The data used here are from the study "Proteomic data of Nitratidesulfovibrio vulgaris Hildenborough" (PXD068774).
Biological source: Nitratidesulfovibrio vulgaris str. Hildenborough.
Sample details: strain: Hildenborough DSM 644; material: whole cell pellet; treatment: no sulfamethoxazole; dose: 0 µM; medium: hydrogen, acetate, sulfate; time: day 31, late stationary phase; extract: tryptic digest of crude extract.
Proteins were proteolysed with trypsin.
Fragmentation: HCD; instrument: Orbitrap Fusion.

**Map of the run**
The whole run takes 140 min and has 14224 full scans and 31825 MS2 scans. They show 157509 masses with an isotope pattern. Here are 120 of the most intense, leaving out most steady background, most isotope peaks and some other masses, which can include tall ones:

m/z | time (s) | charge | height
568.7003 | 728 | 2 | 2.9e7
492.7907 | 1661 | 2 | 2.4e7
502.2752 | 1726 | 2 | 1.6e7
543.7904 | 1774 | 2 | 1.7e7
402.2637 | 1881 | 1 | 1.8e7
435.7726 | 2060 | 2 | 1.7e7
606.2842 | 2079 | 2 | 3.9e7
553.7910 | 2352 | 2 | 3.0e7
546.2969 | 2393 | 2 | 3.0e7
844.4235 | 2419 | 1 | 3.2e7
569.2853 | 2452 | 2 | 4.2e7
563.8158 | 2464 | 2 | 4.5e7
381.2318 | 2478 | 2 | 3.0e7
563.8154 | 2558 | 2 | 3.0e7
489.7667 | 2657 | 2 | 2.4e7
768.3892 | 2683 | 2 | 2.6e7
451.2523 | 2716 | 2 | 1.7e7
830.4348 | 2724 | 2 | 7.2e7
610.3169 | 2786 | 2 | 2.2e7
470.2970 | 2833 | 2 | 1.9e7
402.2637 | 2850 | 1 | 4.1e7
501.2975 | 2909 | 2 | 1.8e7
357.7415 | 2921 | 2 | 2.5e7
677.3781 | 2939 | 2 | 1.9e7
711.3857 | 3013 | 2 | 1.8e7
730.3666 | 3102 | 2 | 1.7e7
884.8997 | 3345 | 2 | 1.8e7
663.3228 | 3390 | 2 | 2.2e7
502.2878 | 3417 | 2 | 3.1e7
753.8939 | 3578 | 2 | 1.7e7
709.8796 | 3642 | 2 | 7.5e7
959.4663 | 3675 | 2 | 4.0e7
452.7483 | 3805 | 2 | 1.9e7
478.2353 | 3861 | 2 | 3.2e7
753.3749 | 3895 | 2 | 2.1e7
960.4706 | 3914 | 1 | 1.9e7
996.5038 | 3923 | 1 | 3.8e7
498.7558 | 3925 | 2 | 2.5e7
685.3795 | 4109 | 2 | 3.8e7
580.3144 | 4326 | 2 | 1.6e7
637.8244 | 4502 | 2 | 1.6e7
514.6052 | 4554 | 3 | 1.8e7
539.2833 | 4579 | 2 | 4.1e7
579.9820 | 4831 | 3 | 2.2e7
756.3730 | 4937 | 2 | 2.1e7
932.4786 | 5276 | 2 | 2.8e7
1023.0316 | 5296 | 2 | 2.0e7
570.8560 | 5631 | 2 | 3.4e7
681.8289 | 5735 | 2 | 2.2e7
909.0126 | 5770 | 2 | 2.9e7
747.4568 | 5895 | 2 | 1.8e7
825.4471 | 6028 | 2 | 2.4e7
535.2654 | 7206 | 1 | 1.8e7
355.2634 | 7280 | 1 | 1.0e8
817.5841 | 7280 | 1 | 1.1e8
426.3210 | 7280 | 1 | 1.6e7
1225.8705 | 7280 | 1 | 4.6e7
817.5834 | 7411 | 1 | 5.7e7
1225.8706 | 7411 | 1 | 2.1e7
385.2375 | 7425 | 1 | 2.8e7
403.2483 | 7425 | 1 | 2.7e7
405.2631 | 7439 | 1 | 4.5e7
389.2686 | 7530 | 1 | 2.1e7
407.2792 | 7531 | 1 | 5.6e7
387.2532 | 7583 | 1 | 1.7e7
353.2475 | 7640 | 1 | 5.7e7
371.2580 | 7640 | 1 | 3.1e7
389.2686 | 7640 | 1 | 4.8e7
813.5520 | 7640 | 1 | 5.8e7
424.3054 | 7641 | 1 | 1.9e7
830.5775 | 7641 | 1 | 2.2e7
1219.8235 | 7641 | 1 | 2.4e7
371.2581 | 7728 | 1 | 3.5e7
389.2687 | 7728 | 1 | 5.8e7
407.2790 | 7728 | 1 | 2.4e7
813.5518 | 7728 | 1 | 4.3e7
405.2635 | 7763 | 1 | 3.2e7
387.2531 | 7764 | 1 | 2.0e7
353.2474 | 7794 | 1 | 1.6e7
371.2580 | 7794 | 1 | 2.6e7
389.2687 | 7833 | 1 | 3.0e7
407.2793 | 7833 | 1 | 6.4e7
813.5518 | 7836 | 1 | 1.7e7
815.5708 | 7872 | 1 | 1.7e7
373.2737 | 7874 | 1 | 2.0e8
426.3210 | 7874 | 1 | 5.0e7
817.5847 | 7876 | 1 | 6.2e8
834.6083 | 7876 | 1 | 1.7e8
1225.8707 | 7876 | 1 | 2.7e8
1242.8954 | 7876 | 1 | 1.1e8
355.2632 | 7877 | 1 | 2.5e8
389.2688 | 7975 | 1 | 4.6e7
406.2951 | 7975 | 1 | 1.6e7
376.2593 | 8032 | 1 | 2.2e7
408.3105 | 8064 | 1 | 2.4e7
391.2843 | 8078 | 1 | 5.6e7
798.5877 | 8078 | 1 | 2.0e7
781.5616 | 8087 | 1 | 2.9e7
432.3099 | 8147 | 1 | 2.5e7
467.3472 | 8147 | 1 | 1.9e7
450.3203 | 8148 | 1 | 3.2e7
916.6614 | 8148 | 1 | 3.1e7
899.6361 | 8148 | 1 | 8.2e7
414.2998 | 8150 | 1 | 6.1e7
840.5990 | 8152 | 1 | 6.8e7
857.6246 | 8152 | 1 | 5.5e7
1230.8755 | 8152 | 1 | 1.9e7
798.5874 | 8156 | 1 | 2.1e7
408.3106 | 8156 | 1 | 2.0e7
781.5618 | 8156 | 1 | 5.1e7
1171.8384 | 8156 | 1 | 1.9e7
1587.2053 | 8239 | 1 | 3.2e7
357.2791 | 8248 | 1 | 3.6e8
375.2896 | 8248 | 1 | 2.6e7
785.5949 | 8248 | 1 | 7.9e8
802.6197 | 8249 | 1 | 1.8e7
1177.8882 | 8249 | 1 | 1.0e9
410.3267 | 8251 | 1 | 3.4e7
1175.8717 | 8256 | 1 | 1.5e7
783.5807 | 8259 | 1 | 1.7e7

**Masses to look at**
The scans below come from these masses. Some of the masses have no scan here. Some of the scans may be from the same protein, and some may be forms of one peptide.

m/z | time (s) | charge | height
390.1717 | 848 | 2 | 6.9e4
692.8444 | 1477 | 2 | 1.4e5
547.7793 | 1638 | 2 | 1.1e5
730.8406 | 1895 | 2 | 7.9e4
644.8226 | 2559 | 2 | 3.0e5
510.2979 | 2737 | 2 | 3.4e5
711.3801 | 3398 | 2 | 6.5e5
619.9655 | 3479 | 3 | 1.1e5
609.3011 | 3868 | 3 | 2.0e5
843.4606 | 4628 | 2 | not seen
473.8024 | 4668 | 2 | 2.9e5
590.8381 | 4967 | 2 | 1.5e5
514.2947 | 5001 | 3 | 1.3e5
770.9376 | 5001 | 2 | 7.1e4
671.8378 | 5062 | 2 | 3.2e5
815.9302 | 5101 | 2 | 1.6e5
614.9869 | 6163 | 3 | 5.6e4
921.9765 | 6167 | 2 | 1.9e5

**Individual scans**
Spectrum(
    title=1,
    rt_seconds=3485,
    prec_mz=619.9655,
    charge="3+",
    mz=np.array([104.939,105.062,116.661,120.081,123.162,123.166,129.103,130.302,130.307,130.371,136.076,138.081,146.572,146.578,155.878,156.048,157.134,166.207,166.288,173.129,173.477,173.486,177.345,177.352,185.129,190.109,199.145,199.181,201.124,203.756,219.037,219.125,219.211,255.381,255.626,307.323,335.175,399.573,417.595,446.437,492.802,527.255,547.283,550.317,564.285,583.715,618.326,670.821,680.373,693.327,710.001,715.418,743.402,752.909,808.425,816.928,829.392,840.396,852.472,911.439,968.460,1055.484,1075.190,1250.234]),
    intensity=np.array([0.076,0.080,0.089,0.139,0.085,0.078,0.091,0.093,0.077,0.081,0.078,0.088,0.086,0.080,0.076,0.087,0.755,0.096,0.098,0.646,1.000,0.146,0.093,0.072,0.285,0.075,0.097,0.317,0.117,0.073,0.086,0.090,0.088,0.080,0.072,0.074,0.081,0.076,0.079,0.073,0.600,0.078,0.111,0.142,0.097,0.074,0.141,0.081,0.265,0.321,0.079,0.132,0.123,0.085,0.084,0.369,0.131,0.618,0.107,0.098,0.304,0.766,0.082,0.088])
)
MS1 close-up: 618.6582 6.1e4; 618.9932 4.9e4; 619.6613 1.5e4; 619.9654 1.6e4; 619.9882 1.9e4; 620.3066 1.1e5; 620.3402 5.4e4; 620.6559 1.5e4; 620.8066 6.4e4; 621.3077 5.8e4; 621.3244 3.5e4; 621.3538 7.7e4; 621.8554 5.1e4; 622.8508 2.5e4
Call: SLTTDTEEEHIEANLR
Confidence: fairly high
Assigned peaks:
173.129: a2
201.124: b2
670.821: y11^2
715.418: y6
829.392: y14^2
852.472: y7

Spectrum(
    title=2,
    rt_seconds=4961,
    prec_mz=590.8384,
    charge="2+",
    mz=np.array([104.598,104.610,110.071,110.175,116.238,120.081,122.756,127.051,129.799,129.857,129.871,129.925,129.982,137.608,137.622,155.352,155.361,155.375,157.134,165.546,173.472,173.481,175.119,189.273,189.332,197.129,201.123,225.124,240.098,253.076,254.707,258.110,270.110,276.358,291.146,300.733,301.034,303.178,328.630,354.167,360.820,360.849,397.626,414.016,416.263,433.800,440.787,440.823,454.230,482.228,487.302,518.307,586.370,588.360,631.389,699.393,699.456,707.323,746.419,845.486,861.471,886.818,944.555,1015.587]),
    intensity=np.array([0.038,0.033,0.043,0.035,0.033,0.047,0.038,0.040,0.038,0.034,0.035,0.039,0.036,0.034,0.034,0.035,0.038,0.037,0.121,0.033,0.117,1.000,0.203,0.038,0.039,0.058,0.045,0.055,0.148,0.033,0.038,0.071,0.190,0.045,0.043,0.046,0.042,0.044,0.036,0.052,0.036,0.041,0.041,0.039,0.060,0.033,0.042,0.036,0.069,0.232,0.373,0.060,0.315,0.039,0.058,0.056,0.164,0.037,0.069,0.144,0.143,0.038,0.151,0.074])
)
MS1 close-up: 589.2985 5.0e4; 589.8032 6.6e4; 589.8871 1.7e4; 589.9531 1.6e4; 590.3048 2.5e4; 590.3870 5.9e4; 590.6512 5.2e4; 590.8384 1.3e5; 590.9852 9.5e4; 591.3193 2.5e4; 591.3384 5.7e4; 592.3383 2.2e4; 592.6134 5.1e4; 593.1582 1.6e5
Call: [Gln->pyro-Glu]-QIEQLVALQR
Confidence: high
Assigned peaks:
175.119: y1
197.129: a2
225.124: b2
303.178: y2
354.167: b3
416.263: y3
454.230: a4
482.228: b4
487.302: y4
586.370: y5
699.456: y6
861.471: b8-17
Another precursor seems to contribute: GDLSPGDLAVVDIASGKR, 3+, precursor 590.65. Ions: y5 518.307, y6 631.389, y7 746.419, y8 845.486, y9 944.555, y10 1015.587

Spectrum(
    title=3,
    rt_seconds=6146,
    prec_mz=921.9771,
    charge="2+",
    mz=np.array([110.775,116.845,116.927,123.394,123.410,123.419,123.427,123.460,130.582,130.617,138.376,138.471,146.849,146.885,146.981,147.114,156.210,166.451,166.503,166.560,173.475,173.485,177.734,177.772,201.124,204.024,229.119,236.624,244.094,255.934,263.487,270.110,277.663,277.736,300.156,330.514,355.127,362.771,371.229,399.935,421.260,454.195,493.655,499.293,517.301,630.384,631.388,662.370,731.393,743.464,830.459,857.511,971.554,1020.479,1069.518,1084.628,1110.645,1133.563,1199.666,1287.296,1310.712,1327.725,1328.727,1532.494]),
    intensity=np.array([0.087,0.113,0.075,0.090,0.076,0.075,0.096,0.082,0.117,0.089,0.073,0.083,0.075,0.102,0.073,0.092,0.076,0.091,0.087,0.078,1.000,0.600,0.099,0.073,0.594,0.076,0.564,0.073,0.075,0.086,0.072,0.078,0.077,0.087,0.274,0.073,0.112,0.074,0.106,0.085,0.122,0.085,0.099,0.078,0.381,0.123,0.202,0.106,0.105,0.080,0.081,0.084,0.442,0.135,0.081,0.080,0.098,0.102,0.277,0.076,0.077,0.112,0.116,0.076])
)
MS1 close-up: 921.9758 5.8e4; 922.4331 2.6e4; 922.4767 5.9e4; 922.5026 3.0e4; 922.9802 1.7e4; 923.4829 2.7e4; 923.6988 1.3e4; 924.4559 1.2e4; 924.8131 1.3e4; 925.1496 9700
Call: DIASEQDINNLIQELK
Confidence: high
Assigned peaks:
147.114: y1
201.124: a2
229.119: b2
300.156: b3
371.229: y3-18
499.293: y4-18
517.301: y4
630.384: y5
743.464: y6
857.511: y7
971.554: y8
1199.666: y10
1327.725: y11
1328.727: y11 isotope

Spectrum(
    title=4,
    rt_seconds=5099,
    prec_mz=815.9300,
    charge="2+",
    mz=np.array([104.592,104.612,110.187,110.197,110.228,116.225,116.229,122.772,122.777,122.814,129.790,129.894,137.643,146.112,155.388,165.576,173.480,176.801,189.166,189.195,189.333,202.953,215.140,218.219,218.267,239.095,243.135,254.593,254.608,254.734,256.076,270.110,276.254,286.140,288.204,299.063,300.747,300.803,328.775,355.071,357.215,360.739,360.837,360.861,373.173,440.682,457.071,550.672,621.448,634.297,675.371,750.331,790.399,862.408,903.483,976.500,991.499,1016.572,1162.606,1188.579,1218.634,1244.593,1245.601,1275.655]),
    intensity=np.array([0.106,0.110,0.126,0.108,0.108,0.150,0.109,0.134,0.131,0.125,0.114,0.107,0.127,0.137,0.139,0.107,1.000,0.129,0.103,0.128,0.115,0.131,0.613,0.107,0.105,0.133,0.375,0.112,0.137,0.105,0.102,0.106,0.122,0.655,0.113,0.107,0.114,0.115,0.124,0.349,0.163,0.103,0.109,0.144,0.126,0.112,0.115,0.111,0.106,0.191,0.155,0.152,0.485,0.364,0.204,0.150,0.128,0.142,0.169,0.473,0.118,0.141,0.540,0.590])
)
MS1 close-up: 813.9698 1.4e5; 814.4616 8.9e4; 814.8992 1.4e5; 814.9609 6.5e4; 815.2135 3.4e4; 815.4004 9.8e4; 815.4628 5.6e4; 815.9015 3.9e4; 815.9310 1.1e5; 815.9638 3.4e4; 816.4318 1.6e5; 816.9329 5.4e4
Call: no reliable match

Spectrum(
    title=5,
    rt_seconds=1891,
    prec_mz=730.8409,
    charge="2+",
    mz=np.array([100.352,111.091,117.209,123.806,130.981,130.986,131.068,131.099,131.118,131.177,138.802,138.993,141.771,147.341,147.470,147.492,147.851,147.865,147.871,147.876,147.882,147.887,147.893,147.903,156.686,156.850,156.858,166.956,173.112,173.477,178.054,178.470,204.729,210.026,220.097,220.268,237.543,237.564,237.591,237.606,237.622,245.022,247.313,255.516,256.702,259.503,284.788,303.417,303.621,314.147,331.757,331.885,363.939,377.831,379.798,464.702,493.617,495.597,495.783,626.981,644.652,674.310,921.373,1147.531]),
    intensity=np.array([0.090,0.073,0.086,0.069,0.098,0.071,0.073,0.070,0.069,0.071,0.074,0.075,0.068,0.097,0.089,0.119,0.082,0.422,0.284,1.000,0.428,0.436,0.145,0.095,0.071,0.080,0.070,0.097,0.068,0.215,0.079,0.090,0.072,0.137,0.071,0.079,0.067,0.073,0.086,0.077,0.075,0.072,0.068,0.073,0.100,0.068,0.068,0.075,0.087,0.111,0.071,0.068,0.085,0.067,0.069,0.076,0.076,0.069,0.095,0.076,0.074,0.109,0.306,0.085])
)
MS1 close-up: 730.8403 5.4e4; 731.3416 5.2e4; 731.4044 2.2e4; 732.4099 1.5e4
Call: GQQILSC[Carbamidomethyl]PNC[Carbamidomethyl]QR
Confidence: fairly high
Assigned peaks:
314.147: b3
674.310: y5
921.373: y7
1147.531: y9

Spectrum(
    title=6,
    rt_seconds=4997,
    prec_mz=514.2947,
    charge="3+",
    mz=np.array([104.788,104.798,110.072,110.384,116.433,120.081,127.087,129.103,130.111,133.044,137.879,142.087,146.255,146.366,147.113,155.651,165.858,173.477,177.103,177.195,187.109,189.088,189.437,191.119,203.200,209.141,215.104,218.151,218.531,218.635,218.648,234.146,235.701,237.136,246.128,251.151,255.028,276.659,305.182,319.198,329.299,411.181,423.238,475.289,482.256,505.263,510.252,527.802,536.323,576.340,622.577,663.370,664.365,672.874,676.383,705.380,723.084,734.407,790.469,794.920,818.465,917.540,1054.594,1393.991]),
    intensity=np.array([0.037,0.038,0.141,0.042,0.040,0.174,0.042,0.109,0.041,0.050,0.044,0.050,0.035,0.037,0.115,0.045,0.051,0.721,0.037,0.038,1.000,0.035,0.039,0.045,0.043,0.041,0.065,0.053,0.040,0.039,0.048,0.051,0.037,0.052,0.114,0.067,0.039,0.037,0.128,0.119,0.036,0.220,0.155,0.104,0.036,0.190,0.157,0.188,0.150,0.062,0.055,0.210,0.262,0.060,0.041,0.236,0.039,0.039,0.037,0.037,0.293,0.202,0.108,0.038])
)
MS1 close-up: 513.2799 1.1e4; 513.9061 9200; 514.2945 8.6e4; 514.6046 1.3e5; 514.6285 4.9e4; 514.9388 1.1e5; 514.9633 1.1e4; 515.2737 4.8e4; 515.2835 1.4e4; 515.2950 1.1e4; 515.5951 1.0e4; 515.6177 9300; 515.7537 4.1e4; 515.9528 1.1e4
Call: ITHAILSAASTGIASK
Confidence: high
Assigned peaks:
110.072: imm H
129.103: y1-18
147.113: y1
234.146: y2
305.182: y3
423.238: b4
475.289: y5
536.323: b5
576.340: y6
663.370: y7
734.407: y8
Another precursor seems to contribute: DVC[Carbamidomethyl]IHVISLADTAK, 3+, precursor 514.60. Ions: b2 215.104, y2 218.151, y3 319.198, y5 505.263, y7 705.380, y8 818.465, y9 917.540, y10 1054.594

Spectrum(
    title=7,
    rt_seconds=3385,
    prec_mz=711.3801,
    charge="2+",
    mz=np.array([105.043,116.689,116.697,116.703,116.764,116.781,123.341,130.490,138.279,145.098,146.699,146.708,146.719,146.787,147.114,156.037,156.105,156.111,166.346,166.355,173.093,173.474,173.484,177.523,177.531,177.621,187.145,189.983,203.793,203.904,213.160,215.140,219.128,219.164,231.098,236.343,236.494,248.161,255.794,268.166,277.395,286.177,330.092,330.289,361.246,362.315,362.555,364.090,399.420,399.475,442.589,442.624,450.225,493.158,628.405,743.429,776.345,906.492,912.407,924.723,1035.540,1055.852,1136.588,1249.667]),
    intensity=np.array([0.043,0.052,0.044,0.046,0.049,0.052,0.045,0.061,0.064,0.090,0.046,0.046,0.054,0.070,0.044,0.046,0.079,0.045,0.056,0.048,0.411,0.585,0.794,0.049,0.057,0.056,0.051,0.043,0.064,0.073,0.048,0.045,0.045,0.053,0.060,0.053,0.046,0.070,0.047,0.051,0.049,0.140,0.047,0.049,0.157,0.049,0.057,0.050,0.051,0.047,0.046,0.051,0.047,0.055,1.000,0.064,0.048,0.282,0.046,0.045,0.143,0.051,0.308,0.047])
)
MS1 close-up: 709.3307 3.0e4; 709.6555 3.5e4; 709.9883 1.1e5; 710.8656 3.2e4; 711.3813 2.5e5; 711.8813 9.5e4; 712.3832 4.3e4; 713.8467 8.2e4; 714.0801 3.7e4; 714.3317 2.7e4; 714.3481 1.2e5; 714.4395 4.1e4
Call: TALTEYDPGIITK
Confidence: high
Assigned peaks:
145.098: a2
147.114: y1
173.093: b2
187.145: int LT-28
215.140: int LT
231.098: int TE
248.161: y2
268.166: b3-18
286.177: b3
361.246: y3
628.405: y6
743.429: y7
776.345: b7-18
906.492: y8
1035.540: y9
1136.588: y10
1249.667: y11

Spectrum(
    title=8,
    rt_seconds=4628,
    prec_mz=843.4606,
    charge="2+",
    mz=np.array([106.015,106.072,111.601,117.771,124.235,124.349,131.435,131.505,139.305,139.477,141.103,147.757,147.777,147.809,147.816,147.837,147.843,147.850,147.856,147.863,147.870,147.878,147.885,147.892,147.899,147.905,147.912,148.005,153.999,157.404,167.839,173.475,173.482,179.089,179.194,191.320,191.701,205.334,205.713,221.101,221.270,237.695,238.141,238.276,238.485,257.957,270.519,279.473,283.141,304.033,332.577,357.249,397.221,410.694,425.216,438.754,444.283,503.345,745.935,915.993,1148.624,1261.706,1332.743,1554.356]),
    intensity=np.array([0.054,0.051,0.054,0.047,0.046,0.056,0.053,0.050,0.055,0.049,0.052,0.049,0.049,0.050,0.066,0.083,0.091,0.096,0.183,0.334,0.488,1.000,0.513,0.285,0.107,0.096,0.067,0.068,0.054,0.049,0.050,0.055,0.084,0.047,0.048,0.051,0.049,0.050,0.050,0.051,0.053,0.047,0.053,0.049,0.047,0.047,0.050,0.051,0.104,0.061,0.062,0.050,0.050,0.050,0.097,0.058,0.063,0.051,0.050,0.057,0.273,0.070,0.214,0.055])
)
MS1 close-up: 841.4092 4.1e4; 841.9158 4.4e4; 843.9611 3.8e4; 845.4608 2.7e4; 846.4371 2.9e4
Call: PANAAIIDEAYISPIK
Confidence: medium
Assigned peaks:
141.103: a2
283.141: b3
357.249: y3
397.221: a5
425.216: b5
444.283: y4
1148.624: y10
1261.706: y11
1332.743: y12

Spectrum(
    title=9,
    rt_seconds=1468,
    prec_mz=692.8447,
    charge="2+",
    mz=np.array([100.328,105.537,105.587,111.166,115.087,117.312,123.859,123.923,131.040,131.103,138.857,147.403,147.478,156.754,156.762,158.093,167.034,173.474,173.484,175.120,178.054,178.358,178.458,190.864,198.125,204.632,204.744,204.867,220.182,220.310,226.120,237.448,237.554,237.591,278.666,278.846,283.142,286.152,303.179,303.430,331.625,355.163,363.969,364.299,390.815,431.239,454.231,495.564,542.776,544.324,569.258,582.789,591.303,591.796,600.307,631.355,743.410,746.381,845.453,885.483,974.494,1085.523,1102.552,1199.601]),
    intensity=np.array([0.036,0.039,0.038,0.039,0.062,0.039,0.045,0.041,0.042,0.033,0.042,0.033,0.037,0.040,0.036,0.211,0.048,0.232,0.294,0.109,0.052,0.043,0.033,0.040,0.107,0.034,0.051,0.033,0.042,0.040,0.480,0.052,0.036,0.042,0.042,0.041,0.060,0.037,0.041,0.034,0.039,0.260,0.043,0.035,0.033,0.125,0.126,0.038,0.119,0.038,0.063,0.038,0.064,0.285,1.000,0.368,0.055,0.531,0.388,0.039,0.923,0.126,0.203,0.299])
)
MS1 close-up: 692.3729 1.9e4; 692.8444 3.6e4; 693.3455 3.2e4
Call: NAPQEVDSLQQR
Confidence: high
Assigned peaks:
158.093: a2
175.120: y1
198.125: int PQ-28
226.120: int PQ
283.142: b3
286.152: y2-17
303.179: y2
355.163: int PQE
431.239: y3
454.231: int PQEV
542.776: y9-18^2
544.324: y4
569.258: int PQEVD
591.303: y10-18^2
591.796: y10-17^2
600.307: y10^2
631.355: y5
746.381: y6
845.453: y7
974.494: y8
1085.523: y9-17
1102.552: y9
1199.601: y10

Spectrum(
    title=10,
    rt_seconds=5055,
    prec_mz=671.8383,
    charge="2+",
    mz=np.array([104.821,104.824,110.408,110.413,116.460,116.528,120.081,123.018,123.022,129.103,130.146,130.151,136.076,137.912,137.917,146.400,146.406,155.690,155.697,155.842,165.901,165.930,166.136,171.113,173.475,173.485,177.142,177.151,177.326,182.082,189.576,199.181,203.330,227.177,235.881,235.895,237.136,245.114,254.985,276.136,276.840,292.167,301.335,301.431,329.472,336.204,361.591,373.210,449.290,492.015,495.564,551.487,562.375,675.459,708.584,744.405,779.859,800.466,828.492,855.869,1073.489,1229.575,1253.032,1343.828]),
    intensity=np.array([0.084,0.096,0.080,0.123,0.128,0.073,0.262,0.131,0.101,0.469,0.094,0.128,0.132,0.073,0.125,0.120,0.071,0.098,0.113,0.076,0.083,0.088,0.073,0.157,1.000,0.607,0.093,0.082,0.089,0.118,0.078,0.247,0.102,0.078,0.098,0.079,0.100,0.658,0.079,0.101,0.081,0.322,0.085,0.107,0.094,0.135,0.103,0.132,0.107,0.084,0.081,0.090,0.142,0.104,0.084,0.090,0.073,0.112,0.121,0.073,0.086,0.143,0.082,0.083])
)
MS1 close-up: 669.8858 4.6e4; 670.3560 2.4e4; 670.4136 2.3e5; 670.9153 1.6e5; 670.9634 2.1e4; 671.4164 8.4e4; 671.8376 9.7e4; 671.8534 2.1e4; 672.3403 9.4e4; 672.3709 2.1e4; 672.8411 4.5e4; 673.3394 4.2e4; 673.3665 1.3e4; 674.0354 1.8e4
Call: IGVDFFQYKPE
Confidence: high
Assigned peaks:
120.081: imm F
136.076: imm Y
171.113: b2
245.114: y2
373.210: y3
1073.489: y8
Another precursor seems to contribute: VHVILINEDAGY, 2+, precursor 671.85. Ions: y1 182.082, b2 237.136, b3 336.204, b4 449.290, b5 562.375, b6 675.459

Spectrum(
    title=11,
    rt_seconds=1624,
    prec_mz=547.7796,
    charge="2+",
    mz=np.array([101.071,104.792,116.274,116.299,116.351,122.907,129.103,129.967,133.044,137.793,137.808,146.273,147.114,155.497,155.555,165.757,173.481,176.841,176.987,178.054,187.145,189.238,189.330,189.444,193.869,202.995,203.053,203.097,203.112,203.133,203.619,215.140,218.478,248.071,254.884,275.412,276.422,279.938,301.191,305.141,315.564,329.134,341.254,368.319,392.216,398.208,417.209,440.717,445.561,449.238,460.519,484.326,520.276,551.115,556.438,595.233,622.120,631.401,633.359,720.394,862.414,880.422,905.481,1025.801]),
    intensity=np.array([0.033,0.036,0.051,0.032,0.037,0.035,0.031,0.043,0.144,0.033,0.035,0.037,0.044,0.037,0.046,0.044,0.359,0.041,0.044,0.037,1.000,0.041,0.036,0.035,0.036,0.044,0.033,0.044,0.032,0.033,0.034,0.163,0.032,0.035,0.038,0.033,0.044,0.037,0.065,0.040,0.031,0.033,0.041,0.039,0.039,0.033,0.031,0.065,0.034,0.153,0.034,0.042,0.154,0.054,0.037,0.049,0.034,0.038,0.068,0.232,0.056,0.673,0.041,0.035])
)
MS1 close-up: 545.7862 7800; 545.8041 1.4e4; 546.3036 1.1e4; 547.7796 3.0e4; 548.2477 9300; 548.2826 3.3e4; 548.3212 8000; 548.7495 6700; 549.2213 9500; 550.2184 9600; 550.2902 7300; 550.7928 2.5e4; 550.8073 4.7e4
Call: TIC[Carbamidomethyl]SLAGSASK
Confidence: high
Assigned peaks:
129.103: y1-18
133.044: imm C(cam)
147.114: y1
187.145: a2
215.140: b2
248.071: int C[Carbamidomethyl]S
392.216: y4
440.717: y9^2
449.238: y5
520.276: y6
633.359: y7
720.394: y8
862.414: y9-18
880.422: y9

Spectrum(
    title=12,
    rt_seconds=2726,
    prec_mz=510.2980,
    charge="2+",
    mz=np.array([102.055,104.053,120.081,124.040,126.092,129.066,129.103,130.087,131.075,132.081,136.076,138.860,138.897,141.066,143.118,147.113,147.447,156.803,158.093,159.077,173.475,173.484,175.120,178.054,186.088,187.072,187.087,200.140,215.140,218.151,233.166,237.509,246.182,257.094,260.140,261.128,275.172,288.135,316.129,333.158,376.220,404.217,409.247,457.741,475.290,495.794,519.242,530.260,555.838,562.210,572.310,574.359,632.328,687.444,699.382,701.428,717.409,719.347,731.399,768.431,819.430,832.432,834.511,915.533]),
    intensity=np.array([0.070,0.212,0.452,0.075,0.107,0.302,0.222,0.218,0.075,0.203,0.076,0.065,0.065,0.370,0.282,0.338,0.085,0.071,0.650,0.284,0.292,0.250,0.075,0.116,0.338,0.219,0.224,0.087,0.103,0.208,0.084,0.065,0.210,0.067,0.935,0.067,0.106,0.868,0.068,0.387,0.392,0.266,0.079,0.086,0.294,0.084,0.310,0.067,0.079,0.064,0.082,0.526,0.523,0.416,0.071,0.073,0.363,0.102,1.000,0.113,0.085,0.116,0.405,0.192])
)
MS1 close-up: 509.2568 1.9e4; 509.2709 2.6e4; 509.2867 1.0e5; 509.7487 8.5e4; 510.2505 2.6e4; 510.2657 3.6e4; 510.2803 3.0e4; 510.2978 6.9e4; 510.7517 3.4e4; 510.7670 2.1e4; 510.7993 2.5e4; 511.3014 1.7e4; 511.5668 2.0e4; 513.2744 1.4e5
Call: NAFIVVTQK
Confidence: high
Assigned peaks:
120.081: imm F
129.103: y1-18
130.087: y1-17
147.113: y1
158.093: a2
186.088: b2
275.172: y2
316.129: b3-17
333.158: b3
376.220: y3
409.247: y7-17^2
475.290: y4
574.359: y5
687.444: y6
834.511: y7
Another precursor seems to contribute: TWVIDGEAK, 2+, precursor 509.76. Ions: y2 218.151, b2 288.135, y4 404.217, y5 519.242, y6 632.328, y7 731.399

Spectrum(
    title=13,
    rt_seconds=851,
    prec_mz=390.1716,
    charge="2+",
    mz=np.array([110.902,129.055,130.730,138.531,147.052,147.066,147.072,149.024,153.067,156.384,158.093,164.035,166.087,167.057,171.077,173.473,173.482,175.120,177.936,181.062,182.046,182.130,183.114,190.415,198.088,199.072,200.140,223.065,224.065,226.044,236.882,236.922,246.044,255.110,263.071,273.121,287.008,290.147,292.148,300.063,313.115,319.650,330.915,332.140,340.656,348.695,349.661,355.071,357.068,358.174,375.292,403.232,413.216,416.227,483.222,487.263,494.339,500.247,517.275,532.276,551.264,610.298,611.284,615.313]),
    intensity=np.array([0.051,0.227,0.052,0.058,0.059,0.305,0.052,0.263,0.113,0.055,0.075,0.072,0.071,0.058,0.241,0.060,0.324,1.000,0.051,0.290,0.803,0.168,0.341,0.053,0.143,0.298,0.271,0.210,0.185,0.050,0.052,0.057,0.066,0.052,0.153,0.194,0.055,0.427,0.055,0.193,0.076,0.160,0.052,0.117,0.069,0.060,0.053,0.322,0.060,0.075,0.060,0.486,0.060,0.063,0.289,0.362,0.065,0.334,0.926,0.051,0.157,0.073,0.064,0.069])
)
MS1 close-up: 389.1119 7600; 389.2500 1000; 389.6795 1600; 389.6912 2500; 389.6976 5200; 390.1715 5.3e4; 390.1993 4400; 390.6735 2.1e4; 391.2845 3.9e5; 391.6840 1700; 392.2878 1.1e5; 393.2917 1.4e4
Call: no peptide assigned

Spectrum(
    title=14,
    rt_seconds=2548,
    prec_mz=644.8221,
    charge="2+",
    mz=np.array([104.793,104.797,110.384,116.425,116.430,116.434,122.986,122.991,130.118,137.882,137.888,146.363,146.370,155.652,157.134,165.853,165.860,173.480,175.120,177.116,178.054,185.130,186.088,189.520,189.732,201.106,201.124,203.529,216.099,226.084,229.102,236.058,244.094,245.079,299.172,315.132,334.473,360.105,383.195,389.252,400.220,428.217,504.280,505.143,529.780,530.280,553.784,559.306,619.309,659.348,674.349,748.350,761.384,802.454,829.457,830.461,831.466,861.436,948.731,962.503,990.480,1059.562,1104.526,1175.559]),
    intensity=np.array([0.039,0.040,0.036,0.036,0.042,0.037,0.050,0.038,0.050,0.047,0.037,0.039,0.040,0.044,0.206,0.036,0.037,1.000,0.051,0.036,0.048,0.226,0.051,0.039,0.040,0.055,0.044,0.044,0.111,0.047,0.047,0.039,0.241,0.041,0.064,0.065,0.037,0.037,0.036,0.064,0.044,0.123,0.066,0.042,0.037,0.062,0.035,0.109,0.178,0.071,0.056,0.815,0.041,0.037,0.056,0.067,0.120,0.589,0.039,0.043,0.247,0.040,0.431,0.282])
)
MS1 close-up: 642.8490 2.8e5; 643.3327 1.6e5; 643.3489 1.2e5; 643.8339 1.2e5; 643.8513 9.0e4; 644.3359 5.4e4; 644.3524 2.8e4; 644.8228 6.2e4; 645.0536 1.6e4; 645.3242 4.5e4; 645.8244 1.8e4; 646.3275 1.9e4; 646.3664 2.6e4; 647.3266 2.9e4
Call: IANEIEDDTLR
Confidence: high
Assigned peaks:
157.134: a2
175.120: y1
185.130: b2
186.088: int AN
216.099: int NE-28
226.084: int NE-18
244.094: int NE
245.079: int ED
299.172: b3
315.132: int ANE
360.105: int EDD
389.252: y3
400.220: a4
428.217: b4
504.280: y4
619.309: y5
748.350: y6
861.436: y7
990.480: y8
1104.526: y9
1175.559: y10

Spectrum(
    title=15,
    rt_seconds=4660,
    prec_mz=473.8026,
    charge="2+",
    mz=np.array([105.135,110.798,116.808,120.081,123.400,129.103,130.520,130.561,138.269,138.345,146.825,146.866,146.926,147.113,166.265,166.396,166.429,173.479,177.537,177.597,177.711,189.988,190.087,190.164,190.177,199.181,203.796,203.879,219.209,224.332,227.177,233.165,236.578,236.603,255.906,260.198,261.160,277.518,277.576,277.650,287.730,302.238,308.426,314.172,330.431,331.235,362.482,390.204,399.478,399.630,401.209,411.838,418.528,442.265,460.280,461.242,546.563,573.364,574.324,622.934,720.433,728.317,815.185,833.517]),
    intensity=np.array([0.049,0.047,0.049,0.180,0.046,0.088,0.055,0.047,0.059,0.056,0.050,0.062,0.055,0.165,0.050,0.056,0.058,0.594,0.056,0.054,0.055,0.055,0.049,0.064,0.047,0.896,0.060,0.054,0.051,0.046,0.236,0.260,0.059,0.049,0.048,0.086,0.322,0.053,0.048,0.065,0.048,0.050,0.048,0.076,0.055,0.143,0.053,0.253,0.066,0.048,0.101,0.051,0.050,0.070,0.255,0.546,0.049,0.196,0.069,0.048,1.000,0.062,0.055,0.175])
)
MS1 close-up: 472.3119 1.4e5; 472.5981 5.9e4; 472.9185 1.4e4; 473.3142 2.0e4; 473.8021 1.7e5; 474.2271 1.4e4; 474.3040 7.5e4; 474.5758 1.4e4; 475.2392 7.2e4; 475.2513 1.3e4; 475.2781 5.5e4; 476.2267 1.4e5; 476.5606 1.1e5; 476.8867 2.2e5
Call: IIFIEAIK
Confidence: high
Assigned peaks:
120.081: imm F
129.103: y1-18
147.113: y1
199.181: a2
227.177: b2
233.165: int IF-28
260.198: y2
261.160: int IF
314.172: int IEA
331.235: y3
390.204: int FIE
442.265: y4-18
460.280: y4
461.242: int FIEA
573.364: y5
720.433: y6
833.517: y7

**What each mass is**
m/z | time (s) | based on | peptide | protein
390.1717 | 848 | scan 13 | unassigned | -
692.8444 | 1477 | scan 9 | NAPQEVDSLQQR | Uncharacterized protein (Q72C29)
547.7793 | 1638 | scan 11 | TIC[Carbamidomethyl]SLAGSASK | Response receiver domain-containing protein (Q72B88)
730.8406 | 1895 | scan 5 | GQQILSC[Carbamidomethyl]PNC[Carbamidomethyl]QR | Uncharacterized protein (Q72C29)
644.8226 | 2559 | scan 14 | IANEIEDDTLR | Uncharacterized protein (Q72C29)
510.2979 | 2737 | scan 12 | NAFIVVTQK | Response receiver domain-containing protein (Q72B88)
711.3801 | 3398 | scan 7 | TALTEYDPGIITK | Response receiver domain-containing protein (Q72B88)
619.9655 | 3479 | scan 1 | SLTTDTEEEHIEANLR | Response receiver domain-containing protein (Q72B88)
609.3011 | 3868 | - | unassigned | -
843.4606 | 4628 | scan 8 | PANAAIIDEAYISPIK (uncertain) | Response receiver domain-containing protein (Q72B88), if the peptide is right
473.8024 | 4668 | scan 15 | IIFIEAIK | Response receiver domain-containing protein (Q72B88)
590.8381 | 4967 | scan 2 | [Gln->pyro-Glu]-QIEQLVALQR | Uncharacterized protein (Q72C29)
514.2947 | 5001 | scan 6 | ITHAILSAASTGIASK | Response receiver domain-containing protein (Q72B88)
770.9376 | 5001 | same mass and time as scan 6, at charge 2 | ITHAILSAASTGIASK | Response receiver domain-containing protein (Q72B88)
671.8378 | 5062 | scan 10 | IGVDFFQYKPE | Response receiver domain-containing protein (Q72B88)
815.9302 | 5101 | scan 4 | unassigned | -
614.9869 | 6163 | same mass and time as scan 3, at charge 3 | DIASEQDINNLIQELK | Response receiver domain-containing protein (Q72B88)
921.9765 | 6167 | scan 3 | DIASEQDINNLIQELK | Response receiver domain-containing protein (Q72B88)

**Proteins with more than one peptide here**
- Scans 1, 3, 6, 7, 10, 11, 12 and 15: 8 peptides of Response receiver domain-containing protein (DVU_1748, Q72B88). These scans cover residues 39-54, 218-228, 271-308, 363-378, 466-473 and 580-590 of its 590 residues. Scan 8 may belong here too.
- Scans 2, 5, 9 and 14: 4 peptides of Uncharacterized protein (DVU_1455, Q72C29). These scans cover residues 7-16, 30-41, 66-76 and 220-231 of its 247 residues.